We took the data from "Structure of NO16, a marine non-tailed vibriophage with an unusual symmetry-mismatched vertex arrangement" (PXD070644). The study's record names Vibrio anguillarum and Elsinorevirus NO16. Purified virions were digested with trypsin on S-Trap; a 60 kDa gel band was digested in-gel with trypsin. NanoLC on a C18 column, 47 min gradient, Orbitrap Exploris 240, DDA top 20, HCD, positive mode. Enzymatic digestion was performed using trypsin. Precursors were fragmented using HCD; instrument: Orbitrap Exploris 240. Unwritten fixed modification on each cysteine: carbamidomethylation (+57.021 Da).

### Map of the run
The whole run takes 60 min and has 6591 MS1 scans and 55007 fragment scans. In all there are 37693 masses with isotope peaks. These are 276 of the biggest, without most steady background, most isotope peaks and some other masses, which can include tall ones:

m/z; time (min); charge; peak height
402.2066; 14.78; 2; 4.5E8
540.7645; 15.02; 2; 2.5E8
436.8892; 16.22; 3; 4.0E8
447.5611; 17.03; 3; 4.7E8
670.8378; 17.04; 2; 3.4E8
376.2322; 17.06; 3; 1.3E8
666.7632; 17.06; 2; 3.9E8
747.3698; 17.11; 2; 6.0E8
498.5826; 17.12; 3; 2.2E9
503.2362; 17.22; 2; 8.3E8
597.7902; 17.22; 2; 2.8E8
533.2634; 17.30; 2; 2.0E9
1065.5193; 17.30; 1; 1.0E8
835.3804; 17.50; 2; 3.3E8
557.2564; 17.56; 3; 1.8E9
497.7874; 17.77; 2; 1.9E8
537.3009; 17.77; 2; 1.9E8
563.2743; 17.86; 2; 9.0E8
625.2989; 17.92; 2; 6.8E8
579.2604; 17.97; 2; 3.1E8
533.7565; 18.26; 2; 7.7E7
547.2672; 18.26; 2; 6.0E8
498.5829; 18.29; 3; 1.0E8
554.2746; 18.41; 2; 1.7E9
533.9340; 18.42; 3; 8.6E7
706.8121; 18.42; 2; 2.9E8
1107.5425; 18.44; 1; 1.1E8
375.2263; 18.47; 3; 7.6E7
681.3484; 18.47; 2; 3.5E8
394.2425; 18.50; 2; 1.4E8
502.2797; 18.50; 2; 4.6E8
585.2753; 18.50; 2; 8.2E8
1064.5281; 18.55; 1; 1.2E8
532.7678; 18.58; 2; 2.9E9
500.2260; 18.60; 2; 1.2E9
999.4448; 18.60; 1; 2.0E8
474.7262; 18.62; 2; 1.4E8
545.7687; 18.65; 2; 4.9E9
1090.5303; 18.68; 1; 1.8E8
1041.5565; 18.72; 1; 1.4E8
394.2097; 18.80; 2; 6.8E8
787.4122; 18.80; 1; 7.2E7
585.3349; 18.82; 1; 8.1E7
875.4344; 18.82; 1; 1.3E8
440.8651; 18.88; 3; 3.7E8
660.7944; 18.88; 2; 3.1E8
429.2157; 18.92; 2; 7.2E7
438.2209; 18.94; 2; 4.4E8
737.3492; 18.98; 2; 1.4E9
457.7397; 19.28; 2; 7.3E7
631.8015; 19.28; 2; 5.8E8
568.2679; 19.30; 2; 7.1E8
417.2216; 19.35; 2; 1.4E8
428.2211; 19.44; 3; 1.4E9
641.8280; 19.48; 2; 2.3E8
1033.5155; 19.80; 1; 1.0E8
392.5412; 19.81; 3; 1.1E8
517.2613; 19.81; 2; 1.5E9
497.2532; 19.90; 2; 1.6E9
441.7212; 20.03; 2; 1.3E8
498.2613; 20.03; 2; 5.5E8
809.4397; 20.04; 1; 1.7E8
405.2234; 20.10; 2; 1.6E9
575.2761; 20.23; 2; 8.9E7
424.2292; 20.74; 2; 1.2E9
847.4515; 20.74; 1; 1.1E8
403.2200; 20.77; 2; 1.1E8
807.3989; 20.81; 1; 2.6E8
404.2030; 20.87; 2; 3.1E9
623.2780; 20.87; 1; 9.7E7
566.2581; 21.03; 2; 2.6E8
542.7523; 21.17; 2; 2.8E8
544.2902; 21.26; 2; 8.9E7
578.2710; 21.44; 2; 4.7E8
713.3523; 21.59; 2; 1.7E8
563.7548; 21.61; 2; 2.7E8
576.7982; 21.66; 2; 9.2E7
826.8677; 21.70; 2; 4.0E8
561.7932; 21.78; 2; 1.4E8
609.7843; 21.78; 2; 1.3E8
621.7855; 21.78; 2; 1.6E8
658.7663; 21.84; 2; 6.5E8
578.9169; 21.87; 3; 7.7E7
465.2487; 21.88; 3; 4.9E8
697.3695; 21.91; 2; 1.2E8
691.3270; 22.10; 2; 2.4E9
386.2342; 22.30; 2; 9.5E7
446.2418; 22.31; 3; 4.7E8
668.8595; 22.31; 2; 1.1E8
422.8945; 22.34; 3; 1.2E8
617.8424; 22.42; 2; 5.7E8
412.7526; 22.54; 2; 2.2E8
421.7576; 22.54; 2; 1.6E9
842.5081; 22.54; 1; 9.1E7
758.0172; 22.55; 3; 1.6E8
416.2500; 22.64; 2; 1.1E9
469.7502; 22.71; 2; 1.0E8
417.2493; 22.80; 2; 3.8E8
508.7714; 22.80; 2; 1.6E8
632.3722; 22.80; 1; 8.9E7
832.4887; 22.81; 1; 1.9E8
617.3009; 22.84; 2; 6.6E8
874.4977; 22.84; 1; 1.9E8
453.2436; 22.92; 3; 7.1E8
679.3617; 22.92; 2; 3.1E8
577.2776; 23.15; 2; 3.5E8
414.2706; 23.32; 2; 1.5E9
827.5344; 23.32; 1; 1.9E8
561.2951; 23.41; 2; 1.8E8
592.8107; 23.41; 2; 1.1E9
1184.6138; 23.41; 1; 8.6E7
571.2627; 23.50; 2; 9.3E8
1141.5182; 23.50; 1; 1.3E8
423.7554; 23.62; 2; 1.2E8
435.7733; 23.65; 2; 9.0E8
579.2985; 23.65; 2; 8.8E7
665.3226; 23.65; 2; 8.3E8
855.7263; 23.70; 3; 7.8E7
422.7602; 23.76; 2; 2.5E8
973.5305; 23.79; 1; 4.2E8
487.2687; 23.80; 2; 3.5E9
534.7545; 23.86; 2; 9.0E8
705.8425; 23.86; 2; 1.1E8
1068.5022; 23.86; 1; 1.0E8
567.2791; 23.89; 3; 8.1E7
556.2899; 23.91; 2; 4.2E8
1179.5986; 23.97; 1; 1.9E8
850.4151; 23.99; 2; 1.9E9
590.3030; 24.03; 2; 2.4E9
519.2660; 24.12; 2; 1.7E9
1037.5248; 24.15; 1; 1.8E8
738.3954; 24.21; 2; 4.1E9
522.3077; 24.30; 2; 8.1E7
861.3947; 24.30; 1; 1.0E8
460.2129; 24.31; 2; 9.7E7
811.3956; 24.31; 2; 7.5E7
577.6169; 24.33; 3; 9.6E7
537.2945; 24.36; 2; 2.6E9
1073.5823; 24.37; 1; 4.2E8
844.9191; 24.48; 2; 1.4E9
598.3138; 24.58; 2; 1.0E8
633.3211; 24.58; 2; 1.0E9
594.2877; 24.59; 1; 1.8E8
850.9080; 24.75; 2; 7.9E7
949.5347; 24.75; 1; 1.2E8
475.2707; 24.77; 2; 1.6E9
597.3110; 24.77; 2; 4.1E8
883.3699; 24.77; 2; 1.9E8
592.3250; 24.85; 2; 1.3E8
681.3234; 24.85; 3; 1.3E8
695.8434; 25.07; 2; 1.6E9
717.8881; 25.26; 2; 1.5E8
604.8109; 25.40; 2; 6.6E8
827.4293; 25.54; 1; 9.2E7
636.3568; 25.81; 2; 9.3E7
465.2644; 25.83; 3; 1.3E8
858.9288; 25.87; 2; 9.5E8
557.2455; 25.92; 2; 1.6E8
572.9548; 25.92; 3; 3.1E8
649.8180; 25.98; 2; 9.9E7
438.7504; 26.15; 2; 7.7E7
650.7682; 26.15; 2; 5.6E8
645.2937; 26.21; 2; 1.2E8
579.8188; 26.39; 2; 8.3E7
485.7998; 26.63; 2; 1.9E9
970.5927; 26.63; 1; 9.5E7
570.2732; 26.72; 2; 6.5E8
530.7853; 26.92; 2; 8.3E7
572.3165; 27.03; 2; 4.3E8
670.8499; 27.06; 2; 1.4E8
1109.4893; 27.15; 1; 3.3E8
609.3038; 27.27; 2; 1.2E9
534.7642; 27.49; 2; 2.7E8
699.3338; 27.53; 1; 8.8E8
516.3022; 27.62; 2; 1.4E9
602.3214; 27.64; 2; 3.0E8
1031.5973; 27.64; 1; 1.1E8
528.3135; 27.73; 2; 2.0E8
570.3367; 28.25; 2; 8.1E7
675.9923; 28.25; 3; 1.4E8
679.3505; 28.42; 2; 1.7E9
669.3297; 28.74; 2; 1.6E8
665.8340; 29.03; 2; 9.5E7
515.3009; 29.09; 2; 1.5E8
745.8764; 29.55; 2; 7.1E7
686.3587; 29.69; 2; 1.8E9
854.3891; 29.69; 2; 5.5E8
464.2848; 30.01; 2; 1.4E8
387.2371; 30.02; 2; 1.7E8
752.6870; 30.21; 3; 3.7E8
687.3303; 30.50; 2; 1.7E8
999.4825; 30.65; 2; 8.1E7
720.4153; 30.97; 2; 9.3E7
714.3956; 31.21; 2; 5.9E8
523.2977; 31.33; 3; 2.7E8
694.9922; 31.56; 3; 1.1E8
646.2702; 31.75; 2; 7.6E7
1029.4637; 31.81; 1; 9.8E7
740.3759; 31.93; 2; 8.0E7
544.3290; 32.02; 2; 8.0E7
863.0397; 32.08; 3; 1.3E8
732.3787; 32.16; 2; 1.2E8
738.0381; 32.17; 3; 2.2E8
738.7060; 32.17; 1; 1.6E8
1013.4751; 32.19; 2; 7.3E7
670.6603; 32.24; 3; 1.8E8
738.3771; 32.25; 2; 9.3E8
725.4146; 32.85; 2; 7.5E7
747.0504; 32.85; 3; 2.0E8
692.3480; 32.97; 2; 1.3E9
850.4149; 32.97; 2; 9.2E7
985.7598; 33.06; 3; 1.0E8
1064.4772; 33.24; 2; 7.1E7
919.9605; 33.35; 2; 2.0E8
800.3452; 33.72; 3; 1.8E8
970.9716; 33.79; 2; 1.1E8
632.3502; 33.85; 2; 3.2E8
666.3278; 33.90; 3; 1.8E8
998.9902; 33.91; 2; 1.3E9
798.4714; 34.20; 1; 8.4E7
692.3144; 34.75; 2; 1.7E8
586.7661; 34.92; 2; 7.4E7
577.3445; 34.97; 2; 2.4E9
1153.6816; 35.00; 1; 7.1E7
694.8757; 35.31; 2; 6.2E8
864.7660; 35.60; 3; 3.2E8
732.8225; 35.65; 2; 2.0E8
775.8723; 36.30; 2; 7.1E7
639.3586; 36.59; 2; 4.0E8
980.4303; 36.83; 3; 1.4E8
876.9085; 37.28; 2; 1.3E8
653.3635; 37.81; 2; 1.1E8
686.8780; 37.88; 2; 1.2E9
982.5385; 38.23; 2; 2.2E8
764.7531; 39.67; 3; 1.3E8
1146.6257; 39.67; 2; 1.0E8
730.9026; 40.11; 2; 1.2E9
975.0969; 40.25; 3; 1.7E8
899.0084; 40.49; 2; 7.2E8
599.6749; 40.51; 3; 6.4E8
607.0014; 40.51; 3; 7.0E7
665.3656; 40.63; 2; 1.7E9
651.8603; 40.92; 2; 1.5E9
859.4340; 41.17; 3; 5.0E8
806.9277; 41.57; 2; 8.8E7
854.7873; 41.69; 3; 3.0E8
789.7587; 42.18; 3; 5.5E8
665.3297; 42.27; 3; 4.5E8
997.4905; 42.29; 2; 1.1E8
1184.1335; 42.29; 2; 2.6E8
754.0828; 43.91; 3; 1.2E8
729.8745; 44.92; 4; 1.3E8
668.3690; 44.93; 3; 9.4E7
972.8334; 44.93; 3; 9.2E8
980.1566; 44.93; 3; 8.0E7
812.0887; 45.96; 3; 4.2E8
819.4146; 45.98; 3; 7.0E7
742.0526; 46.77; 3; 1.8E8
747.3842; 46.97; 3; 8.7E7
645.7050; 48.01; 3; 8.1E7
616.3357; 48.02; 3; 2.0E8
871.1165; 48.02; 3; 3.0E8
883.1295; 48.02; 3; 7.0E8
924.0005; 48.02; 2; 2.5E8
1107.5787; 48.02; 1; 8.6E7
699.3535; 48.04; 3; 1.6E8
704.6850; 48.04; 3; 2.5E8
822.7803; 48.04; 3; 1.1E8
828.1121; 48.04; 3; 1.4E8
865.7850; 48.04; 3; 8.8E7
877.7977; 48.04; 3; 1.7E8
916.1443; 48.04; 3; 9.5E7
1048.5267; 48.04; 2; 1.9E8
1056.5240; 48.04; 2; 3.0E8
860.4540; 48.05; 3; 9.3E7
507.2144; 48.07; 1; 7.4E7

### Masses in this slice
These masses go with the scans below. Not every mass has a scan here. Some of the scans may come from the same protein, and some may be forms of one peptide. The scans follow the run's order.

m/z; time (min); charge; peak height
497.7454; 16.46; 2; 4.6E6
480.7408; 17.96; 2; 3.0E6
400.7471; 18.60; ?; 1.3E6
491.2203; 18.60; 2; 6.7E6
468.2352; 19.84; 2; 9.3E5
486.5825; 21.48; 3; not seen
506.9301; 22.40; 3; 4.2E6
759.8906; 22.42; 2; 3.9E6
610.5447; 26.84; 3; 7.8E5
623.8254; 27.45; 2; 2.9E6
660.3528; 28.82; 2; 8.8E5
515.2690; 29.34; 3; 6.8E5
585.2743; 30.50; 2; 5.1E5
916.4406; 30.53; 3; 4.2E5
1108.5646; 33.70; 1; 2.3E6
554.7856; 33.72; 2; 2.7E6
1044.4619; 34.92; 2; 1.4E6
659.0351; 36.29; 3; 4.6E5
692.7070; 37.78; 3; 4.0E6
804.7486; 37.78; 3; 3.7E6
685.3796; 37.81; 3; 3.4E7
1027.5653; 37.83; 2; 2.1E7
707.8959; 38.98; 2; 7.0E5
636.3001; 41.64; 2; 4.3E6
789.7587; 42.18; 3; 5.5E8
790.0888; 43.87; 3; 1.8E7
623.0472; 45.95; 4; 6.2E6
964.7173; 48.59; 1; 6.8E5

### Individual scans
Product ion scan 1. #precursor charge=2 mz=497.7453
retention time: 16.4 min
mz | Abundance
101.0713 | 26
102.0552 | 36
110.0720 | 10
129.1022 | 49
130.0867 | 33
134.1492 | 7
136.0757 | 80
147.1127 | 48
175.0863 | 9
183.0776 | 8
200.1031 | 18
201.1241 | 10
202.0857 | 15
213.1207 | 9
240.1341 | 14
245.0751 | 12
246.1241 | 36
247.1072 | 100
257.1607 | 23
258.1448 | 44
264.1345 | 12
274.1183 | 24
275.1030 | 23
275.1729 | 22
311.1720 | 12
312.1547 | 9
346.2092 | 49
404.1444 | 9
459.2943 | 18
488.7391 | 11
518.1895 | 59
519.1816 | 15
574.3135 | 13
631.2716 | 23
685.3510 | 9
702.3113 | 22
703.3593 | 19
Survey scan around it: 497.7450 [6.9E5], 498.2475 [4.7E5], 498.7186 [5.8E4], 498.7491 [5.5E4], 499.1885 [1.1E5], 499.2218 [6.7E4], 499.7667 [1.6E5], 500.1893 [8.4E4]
Peak labels:
  147.1127 y1
  275.1729 y2
  346.2092 y3
  459.2943 y4
  574.3135 y5
  703.3593 y6
  129.1022 y1-H2O
  130.0867 y1-NH3
  257.1607 y2-H2O
  258.1448 y2-NH3
  685.3510 y6-H2O
  274.1183 b2-H2O
  275.1030 b2-NH3
  404.1444 b3-NH3
  518.1895 b4-H2O
  519.1816 b4-NH3
  631.2716 b5-H2O
  702.3113 b6-H2O
  101.0713 a1
  264.1345 a2
  488.7391 prec-H2O(2+)
  200.1031 int. AQ
  245.0751 int. ED
  102.0552 Imm-E
  136.0757 Imm-Y
Best hit: QYEDIAQK
Posterior probability: 0.99

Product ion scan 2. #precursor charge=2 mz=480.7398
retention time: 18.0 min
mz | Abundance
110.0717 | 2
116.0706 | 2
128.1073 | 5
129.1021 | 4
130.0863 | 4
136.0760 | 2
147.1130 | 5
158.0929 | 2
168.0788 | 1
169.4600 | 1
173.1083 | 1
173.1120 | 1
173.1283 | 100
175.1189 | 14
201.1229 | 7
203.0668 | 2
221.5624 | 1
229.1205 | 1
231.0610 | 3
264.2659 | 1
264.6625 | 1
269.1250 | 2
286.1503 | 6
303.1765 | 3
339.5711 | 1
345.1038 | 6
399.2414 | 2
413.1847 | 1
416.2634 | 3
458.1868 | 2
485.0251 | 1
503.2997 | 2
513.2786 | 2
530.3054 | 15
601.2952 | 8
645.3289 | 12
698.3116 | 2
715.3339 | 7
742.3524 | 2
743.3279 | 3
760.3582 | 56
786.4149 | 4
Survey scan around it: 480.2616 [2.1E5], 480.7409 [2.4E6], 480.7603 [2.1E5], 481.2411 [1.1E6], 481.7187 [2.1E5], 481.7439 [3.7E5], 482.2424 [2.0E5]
Peak labels:
  175.1189 y1
  303.1765 y2
  416.2634 y3
  530.3054 y4
  645.3289 y5
  760.3582 y6
  201.1229 b2
  158.0929 y1-NH3
  286.1503 y2-NH3
  399.2414 y3-NH3
  513.2786 y4-NH3
  742.3524 y6-H2O
  743.3279 y6-NH3
  173.1283 a2
  203.0668 int. DD-CO
  231.0610 int. DD
  345.1038 int. DDN
  458.1868 int. IDDN
Best hit: SIDDNLQR
Posterior probability: 0.99

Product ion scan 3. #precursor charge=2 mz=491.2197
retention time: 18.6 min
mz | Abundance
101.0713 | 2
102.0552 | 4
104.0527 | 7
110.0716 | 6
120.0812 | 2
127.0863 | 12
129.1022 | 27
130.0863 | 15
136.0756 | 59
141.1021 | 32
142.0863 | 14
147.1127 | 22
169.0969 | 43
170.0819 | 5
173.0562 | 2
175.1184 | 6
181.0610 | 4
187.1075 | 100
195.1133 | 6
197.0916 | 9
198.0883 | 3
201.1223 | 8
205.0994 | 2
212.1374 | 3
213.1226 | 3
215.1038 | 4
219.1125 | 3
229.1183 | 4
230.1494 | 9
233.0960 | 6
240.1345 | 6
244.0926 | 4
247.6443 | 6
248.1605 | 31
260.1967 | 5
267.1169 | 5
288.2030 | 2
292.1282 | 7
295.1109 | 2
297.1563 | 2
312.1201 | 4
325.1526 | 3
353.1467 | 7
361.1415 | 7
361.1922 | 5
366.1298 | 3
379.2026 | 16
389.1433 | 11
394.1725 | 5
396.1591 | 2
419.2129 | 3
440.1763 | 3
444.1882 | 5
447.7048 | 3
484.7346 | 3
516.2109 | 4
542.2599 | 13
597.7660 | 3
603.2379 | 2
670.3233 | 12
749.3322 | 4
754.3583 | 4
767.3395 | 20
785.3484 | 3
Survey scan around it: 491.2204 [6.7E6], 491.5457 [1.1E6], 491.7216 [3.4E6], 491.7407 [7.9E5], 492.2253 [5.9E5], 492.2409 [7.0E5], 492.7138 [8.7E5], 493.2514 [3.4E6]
Peak labels:
  147.1127 y1
  248.1605 y2
  379.2026 y3
  542.2599 y4
  670.3233 y6
  767.3395 y7
  215.1038 b2
  312.1201 b3
  440.1763 b5
  603.2379 b6
  129.1022 y1-H2O
  130.0863 y1-NH3
  230.1494 y2-H2O
  361.1922 y3-H2O
  749.3322 y7-H2O
  197.0916 b2-H2O
  187.1075 a2
  205.0994 int. MT-CO
  233.0960 int. MT
  267.1169 int. YM-CO
  292.1282 int. GAY
  295.1109 int. YM
  325.1526 int. VD(-h2o)GA
  389.1433 int. D(-h2o)GAY
  396.1591 int. YMT
  104.0527 Imm-M
  136.0756 Imm-Y
Best hit: DVD(-h2o)GAYMTK
Posterior probability: 0.80
Other contenders: D(-h2o)VDGAYMTK (prob. 0.10)
Localization is not certain.

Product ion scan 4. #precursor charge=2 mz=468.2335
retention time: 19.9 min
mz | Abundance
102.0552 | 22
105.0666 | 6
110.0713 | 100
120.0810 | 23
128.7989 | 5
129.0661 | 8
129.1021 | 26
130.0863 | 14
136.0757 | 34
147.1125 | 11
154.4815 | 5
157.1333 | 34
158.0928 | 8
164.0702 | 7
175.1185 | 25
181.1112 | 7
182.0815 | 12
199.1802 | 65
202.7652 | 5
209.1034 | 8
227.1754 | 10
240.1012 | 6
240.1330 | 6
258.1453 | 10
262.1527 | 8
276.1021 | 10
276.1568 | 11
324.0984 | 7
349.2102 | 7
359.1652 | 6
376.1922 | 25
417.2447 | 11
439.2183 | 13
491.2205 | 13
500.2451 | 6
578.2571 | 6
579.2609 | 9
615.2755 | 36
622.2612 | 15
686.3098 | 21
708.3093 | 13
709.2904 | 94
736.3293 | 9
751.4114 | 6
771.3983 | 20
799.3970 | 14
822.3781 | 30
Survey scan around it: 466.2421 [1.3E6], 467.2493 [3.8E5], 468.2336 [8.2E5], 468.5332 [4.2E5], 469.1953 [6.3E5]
Peak labels:
  175.1185 y1
  262.1527 y2
  376.1922 y3
  491.2205 y4
  622.2612 y5
  709.2904 y6
  822.3781 y7
  227.1754 b2
  158.0928 y1-NH3
  359.1652 y3-NH3
  199.1802 a2
Best hit: ILSMDNSR
Posterior probability: 0.99

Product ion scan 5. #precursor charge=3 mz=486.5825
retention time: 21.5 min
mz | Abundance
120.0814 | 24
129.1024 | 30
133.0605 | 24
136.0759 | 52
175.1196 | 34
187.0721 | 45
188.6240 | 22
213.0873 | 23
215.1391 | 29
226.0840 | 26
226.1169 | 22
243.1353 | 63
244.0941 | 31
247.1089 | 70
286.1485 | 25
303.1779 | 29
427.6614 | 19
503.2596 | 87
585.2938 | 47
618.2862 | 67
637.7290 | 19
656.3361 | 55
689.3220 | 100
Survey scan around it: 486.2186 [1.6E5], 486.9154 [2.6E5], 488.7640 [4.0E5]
Peak labels:
  175.1196 y1
  303.1779 y2
  503.2596 y4
  618.2862 y5
  689.3220 y6
  585.2938 b5
  656.3361 b6
  286.1485 y2-NH3
  226.1169 b2-NH3
  187.0721 int. DA
  244.0941 int. QD
Best hit: KNVQDAIADAEQR
Posterior probability: 0.99

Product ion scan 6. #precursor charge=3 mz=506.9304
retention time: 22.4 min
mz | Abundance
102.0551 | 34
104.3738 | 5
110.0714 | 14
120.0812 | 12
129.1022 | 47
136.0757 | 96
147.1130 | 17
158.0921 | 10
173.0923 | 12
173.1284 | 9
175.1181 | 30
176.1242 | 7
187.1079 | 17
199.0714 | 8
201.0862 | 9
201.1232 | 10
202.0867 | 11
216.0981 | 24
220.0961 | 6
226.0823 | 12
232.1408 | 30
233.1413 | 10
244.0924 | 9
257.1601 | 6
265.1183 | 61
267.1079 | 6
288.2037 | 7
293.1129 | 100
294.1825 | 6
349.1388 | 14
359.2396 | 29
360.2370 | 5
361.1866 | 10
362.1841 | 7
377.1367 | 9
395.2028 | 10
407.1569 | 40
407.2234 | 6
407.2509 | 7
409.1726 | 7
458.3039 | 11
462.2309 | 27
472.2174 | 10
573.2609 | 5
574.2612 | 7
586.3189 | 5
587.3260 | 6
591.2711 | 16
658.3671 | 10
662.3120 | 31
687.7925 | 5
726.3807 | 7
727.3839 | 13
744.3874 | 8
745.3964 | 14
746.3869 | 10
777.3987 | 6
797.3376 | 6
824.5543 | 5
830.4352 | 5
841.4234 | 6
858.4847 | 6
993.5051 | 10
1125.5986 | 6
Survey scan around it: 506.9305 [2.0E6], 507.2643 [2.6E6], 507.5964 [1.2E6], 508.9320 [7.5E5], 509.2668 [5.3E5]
Peak labels:
  175.1181 y1
  232.1408 y2
  361.1866 y3
  462.2309 y4
  591.2711 y5
  662.3120 y6
  257.1601 b2
  586.3189 b5
  744.3874 b7
  158.0921 y1-NH3
  573.2609 y5-H2O
  726.3807 b7-H2O
  102.0551 Imm-E
Best hit: KQSLEASLAETEGR
Posterior probability: 0.99

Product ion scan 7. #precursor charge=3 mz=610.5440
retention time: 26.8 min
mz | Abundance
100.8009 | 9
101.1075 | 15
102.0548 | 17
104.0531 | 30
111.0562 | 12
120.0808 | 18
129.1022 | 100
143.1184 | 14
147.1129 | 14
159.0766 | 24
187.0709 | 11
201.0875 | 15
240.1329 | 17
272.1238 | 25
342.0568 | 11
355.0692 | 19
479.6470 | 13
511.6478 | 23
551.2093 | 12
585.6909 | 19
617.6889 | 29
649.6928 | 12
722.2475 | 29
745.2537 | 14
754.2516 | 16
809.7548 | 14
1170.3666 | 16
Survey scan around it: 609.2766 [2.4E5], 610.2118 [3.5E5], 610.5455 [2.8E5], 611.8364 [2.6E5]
Peak labels: nothing assigned
Best hit: no reliable match

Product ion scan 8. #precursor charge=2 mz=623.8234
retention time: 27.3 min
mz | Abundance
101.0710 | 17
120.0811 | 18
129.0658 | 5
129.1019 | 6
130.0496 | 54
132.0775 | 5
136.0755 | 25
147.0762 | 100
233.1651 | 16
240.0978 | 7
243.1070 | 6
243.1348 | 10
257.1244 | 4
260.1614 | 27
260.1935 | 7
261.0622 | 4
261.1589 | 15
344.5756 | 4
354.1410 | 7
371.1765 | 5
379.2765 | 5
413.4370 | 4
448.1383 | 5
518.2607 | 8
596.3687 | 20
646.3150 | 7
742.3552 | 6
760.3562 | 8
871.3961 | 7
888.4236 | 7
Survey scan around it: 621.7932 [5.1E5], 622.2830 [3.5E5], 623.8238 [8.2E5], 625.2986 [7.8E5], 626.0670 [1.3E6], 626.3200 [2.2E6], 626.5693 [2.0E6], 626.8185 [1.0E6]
Peak labels:
  147.0762 y1
  260.1614 y2
  261.1589 b2
  518.2607 b4
  646.3150 b5
  760.3562 b6
  888.4236 b7
  129.0658 y1-H2O
  130.0496 y1-NH3
  243.1348 y2-NH3
  742.3552 b6-H2O
  871.3961 b7-NH3
  233.1651 a2
  243.1070 int. QN
  257.1244 int. QQ
  101.0710 Imm-Q
  120.0811 Imm-F
Best hit: FLEQQNQVLQ
Posterior probability: 0.99

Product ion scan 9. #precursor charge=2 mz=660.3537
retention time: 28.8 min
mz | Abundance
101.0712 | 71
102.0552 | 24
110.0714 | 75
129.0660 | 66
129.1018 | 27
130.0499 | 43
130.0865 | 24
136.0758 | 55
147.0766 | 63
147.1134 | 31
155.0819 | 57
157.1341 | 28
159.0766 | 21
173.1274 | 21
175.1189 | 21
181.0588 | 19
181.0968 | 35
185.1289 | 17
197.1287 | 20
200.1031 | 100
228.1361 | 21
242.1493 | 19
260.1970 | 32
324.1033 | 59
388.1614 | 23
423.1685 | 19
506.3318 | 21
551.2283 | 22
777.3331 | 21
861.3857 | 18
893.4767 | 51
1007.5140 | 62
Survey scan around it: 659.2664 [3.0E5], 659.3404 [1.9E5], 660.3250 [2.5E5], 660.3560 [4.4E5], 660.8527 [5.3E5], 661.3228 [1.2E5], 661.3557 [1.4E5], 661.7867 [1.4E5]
Peak labels:
  147.1134 y1
  260.1970 y2
  506.3318 y4
  893.4767 y8
  1007.5140 y9
  129.0660 b2
  200.1031 b3
  129.1018 y1-H2O
  130.0865 y1-NH3
  101.0712 a2
  242.1493 int. GAL
Best hit: AGALNSNDAFVLK
Posterior probability: 0.95

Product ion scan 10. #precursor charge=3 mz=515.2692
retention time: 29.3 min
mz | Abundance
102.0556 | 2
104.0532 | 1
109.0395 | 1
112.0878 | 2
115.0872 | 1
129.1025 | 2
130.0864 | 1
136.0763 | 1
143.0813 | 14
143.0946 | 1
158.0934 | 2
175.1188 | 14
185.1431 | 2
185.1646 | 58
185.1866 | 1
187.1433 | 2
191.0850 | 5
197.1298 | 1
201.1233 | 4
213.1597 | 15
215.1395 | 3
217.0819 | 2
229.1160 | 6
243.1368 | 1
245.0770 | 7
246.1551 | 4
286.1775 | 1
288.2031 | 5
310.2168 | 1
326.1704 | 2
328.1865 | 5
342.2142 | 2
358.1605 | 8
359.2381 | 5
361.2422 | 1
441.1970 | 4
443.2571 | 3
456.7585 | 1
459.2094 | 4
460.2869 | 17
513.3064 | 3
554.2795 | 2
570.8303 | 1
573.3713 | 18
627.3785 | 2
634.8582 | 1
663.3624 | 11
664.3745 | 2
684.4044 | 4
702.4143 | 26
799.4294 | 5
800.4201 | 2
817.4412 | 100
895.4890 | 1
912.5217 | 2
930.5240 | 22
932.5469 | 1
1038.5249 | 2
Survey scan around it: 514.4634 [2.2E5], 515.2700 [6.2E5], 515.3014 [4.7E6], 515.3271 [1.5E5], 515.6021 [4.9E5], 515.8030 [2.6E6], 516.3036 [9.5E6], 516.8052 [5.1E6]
Peak labels:
  175.1188 y1
  288.2031 y2
  627.3785 y5
  912.5217 y7
  456.7585 y7(2+)
  513.3064 y8(2+)
  570.8303 y9(2+)
  634.8582 y10(2+)
  663.3624 y11(2+)
  459.2094 b8(2+)
  158.0934 y1-NH3
  895.4890 y7-NH3
  191.0850 a2
  102.0556 Imm-E
  104.0532 Imm-M
  112.0878 Imm-R-NH3
Best hit: SMGQDLERPLELR
Posterior probability: 0.90

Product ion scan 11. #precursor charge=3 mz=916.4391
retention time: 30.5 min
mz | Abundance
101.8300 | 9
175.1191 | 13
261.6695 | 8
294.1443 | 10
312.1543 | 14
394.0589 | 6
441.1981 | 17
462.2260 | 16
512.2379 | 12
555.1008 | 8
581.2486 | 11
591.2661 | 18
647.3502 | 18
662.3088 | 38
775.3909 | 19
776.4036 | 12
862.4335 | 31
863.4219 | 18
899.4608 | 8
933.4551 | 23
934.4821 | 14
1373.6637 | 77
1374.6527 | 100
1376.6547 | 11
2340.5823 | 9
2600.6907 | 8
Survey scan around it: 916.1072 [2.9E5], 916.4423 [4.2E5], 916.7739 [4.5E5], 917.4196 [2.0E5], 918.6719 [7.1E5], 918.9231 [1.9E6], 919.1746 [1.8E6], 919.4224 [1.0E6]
Peak labels: nothing assigned
Best hit: unassigned

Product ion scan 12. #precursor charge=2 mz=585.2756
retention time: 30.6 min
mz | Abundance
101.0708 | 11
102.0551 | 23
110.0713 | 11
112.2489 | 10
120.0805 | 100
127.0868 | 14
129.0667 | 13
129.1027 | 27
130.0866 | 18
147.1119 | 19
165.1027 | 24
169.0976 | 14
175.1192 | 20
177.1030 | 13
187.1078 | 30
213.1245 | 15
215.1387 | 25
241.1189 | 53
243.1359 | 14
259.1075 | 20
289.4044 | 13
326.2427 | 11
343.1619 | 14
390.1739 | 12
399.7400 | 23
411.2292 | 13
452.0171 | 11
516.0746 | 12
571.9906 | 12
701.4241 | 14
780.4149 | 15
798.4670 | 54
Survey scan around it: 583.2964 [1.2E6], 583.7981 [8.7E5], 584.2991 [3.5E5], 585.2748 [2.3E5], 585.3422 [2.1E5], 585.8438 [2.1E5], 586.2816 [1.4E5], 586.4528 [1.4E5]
Peak labels: nothing assigned
Best hit: none found

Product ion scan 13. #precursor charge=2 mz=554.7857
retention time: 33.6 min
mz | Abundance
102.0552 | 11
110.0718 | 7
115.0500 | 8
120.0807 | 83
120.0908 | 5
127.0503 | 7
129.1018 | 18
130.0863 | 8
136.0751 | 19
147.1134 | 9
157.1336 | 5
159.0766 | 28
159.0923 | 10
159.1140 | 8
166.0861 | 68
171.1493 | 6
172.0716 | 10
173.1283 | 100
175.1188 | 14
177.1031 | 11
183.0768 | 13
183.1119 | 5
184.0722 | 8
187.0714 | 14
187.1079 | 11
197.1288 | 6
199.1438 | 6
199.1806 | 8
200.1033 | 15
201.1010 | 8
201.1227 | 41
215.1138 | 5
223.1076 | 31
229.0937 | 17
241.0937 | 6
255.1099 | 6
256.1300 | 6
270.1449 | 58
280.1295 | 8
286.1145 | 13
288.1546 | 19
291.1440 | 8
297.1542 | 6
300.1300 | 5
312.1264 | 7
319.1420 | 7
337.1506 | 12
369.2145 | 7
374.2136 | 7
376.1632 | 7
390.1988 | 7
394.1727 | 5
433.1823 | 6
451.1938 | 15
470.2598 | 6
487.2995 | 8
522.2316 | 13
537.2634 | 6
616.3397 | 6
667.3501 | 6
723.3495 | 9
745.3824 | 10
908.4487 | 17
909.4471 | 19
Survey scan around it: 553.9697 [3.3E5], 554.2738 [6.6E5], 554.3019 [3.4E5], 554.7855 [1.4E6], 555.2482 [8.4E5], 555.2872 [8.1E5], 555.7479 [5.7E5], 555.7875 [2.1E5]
Peak labels:
  166.0861 y1
  223.1076 y2
  280.1295 y3
  337.1506 y4
  394.1727 y5
  451.1938 y6
  522.2316 y7
  908.4487 y11
  201.1227 b2
  288.1546 b3
  319.1420 y4-H2O
  183.1119 b2-H2O
  270.1449 b3-H2O
  470.2598 b5-H2O
  173.1283 a2
  115.0500 int. GG
  159.1140 int. SV-CO
  172.0716 int. GGG
  187.1079 int. SV
  229.0937 int. GGGG
  120.0807 Imm-F
  909.4471 y11 isotope
Best hit: SISISVAGGGGGF
Posterior probability: 0.99

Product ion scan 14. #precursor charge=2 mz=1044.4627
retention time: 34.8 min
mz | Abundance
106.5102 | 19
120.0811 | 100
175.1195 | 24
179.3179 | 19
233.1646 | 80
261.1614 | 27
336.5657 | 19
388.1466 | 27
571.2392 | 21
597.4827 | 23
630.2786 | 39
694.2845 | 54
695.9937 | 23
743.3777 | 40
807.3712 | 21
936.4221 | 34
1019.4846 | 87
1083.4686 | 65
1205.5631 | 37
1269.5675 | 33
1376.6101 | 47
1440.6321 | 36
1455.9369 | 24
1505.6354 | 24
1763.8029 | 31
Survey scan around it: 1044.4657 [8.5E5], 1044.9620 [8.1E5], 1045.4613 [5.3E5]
Peak labels:
  175.1195 y1
  694.2845 y5
  807.3712 y6
  936.4221 y7
  1083.4686 y8
  1269.5675 y9
  1440.6321 y11
  261.1614 b2
  743.3777 y6-CH4SO
  1019.4846 y8-CH4SO
  1205.5631 y9-CH4SO
  233.1646 a2
  388.1466 int. SGNE
  120.0811 Imm-F
Best hit: FISGNEGNWFEIEM(ox)NER
Posterior probability: 0.99

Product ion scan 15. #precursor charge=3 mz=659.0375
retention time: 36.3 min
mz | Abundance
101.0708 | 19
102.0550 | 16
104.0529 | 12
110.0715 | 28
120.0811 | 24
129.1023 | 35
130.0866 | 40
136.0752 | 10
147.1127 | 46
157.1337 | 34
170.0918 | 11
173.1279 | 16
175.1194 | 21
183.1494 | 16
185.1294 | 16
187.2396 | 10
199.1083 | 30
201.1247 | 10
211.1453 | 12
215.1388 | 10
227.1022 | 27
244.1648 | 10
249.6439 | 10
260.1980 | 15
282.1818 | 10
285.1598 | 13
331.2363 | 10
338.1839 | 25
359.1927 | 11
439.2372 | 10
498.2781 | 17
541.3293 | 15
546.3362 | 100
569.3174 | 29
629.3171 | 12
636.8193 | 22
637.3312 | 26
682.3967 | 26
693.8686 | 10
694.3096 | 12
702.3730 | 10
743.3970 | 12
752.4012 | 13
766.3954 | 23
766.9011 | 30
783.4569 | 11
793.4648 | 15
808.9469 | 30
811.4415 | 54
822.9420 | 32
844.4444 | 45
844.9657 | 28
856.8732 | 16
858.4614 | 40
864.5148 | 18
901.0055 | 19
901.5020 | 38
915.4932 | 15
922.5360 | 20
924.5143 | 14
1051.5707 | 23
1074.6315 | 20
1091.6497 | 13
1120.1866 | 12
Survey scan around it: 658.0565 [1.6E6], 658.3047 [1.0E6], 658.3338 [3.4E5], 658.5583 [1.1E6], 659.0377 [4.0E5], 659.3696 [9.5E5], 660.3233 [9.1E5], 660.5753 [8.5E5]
Peak labels:
  147.1127 y1
  260.1980 y2
  331.2363 y3
  1051.5707 y9
  498.2781 b4
  249.6439 b4(2+)
  569.3174 b5
  285.1598 b5(2+)
  682.3967 b6
  811.4415 b7
  924.5143 b8
  702.3730 b12(2+)
  766.3954 b13(2+)
  822.9420 b14(2+)
  858.4614 b15(2+)
  129.1023 y1-H2O
  130.0866 y1-NH3
  901.0055 y16-H2O(2+)
  901.5020 y16-NH3(2+)
  101.0708 Imm-Q
  102.0550 Imm-E
  766.9011 b13(2+) isotope
Best hit: RNVQALEIELQSQLALK + a sodium ion in place of a proton (+21.982 Da) (site open)
Posterior probability: 0.90

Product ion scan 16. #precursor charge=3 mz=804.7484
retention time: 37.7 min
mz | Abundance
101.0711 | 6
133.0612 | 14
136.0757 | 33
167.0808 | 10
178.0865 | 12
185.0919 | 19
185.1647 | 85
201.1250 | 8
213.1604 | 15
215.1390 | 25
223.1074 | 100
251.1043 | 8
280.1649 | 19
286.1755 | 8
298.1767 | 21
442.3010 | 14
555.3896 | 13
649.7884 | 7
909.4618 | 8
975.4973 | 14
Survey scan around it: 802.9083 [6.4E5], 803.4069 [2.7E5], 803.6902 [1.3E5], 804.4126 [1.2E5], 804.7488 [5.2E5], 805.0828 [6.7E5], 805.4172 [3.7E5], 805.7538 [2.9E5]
Peak labels: nothing assigned
Best hit: no reliable match

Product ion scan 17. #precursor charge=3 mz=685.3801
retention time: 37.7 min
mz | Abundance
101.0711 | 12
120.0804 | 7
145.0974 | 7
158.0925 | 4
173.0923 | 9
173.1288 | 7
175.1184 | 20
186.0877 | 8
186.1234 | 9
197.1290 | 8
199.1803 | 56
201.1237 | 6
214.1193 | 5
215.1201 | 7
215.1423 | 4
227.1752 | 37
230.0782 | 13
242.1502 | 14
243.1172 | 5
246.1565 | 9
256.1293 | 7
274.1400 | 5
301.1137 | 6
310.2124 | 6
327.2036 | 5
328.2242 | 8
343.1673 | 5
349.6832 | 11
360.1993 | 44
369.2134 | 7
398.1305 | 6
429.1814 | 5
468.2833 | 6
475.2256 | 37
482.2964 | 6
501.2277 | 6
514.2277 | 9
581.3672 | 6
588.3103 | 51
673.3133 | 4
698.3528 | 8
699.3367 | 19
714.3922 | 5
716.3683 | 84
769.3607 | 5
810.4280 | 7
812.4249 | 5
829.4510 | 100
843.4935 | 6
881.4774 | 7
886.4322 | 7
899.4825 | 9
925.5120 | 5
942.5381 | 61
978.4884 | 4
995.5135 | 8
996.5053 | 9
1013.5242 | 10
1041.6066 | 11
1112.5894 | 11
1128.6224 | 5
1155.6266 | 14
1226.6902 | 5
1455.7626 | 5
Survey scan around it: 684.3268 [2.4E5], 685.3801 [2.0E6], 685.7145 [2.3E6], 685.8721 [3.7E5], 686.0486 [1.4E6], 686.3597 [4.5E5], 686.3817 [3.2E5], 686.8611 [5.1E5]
Peak labels:
  175.1184 y1
  246.1565 y2
  360.1993 y3
  475.2256 y4
  588.3103 y5
  716.3683 y6
  829.4510 y7
  942.5381 y8
  1041.6066 y9
  1226.6902 y11
  1455.7626 y13
  227.1752 b2
  328.2242 b3
  899.4825 b9
  1013.5242 b10
  1112.5894 b11
  158.0925 y1-NH3
  343.1673 y3-NH3
  698.3528 y6-H2O
  699.3367 y6-NH3
  349.6832 y6-H2O(2+)
  812.4249 y7-NH3
  925.5120 y8-NH3
  310.2124 b3-H2O
  482.2964 b5-H2O
  581.3672 b6-H2O
  810.4280 b8-H2O
  881.4774 b9-H2O
  995.5135 b10-H2O
  996.5053 b10-NH3
  199.1803 a2
  145.0974 int. TA-CO
  173.0923 int. TA
  173.1288 int. TV-CO
  186.0877 int. NA
  186.1234 int. NV-CO
  201.1237 int. TV
  214.1193 int. NV
  230.0782 int. DN
  242.1502 int. LQ
  256.1293 int. TAT-H2O
  274.1400 int. TAT
  301.1137 int. DNA
  327.2036 int. NVL
  101.0711 Imm-Q
Best hit: ILTATVDNANVLLQIDNAR
Posterior probability: 0.99

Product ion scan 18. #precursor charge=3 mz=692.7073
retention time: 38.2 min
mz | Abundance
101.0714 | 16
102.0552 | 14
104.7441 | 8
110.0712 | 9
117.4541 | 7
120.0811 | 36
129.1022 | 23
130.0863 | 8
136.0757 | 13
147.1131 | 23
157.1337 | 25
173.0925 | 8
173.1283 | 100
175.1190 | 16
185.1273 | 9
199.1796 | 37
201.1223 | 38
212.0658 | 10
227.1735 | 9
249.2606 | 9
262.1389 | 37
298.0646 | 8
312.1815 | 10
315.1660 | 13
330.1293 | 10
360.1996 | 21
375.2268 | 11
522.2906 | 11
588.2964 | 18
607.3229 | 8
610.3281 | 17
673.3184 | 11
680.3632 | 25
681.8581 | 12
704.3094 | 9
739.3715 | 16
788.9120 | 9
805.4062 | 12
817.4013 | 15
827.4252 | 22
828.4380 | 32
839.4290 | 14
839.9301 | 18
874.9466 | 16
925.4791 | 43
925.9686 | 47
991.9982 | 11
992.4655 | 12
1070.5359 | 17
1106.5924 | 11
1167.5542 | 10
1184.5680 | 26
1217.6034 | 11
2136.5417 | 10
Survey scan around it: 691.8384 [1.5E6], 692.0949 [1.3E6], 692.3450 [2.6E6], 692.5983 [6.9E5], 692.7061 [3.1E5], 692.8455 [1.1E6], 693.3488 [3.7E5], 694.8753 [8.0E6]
Compared with scan 17, the neutral mass is about 21.98 Da heavier. Recurring here: scan 17's b2, y1 and y3.
Peak labels:
  175.1190 y1
  360.1996 y3
  681.8581 y12(2+)
  739.3715 y13(2+)
  788.9120 y14(2+)
  839.4290 y15(2+)
  874.9466 y16(2+)
  925.4791 y17(2+)
  227.1735 b2
  828.4380 b8
  199.1796 a2
  101.0714 Imm-Q
  839.9301 y15(2+) isotope
Best hit: ILTATVDNANVLLQIDNAR + a sodium ion in place of a proton (+21.982 Da) (site open)
Posterior probability: 0.90

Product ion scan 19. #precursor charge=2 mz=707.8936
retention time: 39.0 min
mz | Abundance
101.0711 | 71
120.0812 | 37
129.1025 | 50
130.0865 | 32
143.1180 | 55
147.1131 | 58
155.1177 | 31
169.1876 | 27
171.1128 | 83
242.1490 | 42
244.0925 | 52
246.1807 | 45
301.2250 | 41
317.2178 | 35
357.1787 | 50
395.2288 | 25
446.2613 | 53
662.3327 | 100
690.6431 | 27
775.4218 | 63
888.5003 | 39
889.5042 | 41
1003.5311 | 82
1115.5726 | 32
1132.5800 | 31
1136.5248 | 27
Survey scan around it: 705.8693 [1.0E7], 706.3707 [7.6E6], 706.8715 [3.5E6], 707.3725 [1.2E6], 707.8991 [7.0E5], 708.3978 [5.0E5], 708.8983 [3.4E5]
Peak labels:
  147.1131 y1
  246.1807 y2
  317.2178 y3
  446.2613 y4
  662.3327 y6
  775.4218 y7
  888.5003 y8
  1003.5311 y9
  171.1128 b2
  129.1025 y1-H2O
  130.0865 y1-NH3
  395.2288 b4-NH3
  143.1180 a2
  242.1490 int. LQ
  244.0925 int. QD
  357.1787 int. LQD
  101.0711 Imm-Q
  889.5042 y8 isotope
Best hit: LGLQDLLTDEAVK
Posterior probability: 0.99

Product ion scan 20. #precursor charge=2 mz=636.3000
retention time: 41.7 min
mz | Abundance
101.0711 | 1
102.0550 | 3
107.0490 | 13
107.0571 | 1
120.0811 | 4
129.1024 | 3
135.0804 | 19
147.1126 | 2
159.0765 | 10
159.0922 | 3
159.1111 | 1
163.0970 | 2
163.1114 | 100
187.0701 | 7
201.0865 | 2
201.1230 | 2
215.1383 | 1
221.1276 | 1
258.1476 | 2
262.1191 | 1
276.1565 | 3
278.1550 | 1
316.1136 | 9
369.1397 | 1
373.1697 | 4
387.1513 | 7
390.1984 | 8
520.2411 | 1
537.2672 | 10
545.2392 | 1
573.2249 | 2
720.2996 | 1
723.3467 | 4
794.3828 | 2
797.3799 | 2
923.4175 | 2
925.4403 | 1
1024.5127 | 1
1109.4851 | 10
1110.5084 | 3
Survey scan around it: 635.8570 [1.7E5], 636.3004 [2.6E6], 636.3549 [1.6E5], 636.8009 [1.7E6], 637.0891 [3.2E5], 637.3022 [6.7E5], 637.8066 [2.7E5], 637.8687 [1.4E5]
Peak labels: nothing assigned
Best hit: unassigned

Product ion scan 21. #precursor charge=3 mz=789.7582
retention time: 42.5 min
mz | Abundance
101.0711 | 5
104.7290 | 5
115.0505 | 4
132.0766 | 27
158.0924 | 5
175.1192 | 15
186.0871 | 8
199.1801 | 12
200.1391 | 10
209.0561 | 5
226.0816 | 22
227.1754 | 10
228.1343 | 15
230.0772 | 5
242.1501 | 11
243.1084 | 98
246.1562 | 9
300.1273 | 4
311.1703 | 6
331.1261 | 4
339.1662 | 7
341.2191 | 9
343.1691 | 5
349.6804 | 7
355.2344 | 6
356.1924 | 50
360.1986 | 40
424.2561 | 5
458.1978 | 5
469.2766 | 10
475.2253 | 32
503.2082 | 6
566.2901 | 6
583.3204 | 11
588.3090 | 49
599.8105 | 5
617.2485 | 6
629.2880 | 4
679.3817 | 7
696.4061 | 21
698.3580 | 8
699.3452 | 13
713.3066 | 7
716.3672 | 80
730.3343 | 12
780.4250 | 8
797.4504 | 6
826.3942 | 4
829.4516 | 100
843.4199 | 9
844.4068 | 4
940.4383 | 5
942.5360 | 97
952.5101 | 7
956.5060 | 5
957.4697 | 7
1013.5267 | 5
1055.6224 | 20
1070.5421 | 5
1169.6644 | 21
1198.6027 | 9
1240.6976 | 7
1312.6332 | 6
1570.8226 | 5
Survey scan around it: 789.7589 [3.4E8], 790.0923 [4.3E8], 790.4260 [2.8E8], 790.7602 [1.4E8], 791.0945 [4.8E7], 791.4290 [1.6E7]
Peak labels:
  175.1192 y1
  246.1562 y2
  360.1986 y3
  475.2253 y4
  588.3090 y5
  716.3672 y6
  829.4516 y7
  942.5360 y8
  1055.6224 y9
  1169.6644 y10
  1240.6976 y11
  1570.8226 y14
  243.1084 b2
  356.1924 b3
  469.2766 b4
  583.3204 b5
  696.4061 b6
  797.4504 b7
  1013.5267 b9
  1198.6027 b11
  158.0924 y1-NH3
  343.1691 y3-NH3
  458.1978 y4-NH3
  698.3580 y6-H2O
  699.3452 y6-NH3
  349.6804 y6-H2O(2+)
  226.0816 b2-NH3
  339.1662 b3-NH3
  566.2901 b5-NH3
  679.3817 b6-NH3
  780.4250 b7-NH3
  186.0871 int. NA
  199.1801 int. IL-CO
  200.1391 int. LN-CO
  227.1754 int. IL
  228.1343 int. LN
  230.0772 int. DN
  242.1501 int. QI
  300.1273 int. NAN
  331.1261 int. TDN
  341.2191 int. ILN
  355.2344 int. QIL
  101.0711 Imm-Q
Best hit: NQILNLTTDNANILLQIDNAR
Posterior probability: 0.99

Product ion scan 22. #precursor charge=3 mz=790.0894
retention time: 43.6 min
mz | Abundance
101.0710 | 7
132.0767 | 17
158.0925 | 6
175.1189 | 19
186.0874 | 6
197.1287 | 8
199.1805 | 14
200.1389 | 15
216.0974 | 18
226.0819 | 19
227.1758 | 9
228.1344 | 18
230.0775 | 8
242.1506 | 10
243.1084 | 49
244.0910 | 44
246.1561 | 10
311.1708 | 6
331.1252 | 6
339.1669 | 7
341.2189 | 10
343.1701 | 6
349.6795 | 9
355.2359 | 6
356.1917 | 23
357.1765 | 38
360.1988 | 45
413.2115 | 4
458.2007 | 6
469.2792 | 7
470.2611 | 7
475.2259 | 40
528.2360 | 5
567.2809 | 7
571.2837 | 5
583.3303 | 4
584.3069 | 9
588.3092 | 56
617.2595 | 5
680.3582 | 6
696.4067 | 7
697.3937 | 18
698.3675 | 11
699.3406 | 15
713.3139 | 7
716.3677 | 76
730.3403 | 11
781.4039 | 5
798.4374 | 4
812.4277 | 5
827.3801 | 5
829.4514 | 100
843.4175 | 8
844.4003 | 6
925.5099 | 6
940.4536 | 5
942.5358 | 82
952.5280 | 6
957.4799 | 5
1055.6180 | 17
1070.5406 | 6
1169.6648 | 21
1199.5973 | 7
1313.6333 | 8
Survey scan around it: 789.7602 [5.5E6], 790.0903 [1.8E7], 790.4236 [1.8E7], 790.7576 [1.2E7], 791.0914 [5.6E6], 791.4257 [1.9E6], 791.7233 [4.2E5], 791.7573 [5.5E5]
Peak labels:
  175.1189 y1
  246.1561 y2
  360.1988 y3
  475.2259 y4
  588.3092 y5
  716.3677 y6
  829.4514 y7
  942.5358 y8
  1055.6180 y9
  1169.6648 y10
  243.1084 b2
  356.1917 b3
  469.2792 b4
  584.3069 b5
  697.3937 b6
  798.4374 b7
  1199.5973 b11
  1313.6333 b12
  158.0925 y1-NH3
  343.1701 y3-NH3
  458.2007 y4-NH3
  571.2837 y5-NH3
  699.3406 y6-NH3
  349.6795 y6-H2O(2+)
  812.4277 y7-NH3
  925.5099 y8-NH3
  226.0819 b2-NH3
  339.1669 b3-NH3
  567.2809 b5-NH3
  680.3582 b6-NH3
  781.4039 b7-NH3
  186.0874 int. NA
  199.1805 int. IL-CO
  200.1389 int. NI-CO
  227.1758 int. IL
  228.1344 int. NI
  230.0775 int. DN
  242.1506 int. QI
  331.1252 int. TDN
  341.2189 int. NIL
  355.2359 int. QIL
  357.1765 int. QID
  413.2115 int. NANI
  470.2611 int. QILN(deam)
  101.0710 Imm-Q
Best hit: NQILN(deam)LTTDNANILLQIDNAR
Posterior probability: 0.50
Other contenders: N(deam)QILNLTTDNANILLQIDNAR (prob. 0.20); NQ(deam)ILNLTTDNANILLQIDNAR (prob. 0.20)
Localization is not certain.

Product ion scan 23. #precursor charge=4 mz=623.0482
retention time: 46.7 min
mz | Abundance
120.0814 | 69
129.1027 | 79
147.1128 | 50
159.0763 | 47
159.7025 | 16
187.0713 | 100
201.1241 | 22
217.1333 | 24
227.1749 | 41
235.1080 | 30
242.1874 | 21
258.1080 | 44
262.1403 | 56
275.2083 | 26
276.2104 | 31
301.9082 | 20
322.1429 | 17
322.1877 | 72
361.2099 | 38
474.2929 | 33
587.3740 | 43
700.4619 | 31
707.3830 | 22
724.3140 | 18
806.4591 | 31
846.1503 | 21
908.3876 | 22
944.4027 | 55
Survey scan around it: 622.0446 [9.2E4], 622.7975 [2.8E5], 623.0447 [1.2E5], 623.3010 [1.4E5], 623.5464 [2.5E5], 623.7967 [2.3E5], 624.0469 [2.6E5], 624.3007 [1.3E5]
Peak labels: nothing assigned
Best hit: unidentified

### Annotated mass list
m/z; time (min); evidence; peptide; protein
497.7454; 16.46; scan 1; QYEDIAQK; -
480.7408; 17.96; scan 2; SIDDNLQR; -
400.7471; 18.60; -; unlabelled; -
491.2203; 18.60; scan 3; DVD(-h2o)GAYMTK (site uncertain); -
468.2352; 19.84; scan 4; ILSMDNSR; -
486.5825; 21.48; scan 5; KNVQDAIADAEQR; -
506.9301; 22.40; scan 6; KQSLEASLAETEGR; -
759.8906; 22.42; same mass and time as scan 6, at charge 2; KQSLEASLAETEGR; -
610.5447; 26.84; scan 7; unlabelled; -
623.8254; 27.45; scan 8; FLEQQNQVLQ; -
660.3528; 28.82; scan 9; AGALNSNDAFVLK; -
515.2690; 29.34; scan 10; SMGQDLERPLELR; -
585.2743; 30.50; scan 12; unlabelled; -
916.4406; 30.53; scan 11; unlabelled; -
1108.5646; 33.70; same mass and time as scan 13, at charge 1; SISISVAGGGGGF; -
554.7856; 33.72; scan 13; SISISVAGGGGGF; -
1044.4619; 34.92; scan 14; FISGNEGNWFEIEM(ox)NER; -
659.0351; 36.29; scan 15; RNVQALEIELQSQLALK with a sodium ion in place of a proton (+21.982 Da); the site is not settled; -
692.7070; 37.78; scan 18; ILTATVDNANVLLQIDNAR with a sodium ion in place of a proton (+21.982 Da) (unlocalised); -
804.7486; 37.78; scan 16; unlabelled; -
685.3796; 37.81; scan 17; ILTATVDNANVLLQIDNAR; -
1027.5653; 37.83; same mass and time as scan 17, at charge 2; ILTATVDNANVLLQIDNAR; -
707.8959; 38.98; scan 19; LGLQDLLTDEAVK; aceE
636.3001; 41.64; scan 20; unlabelled; -
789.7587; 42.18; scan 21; NQILNLTTDNANILLQIDNAR; -
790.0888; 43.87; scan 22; NQILN(deam)LTTDNANILLQIDNAR (site uncertain); -
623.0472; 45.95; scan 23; unlabelled; -
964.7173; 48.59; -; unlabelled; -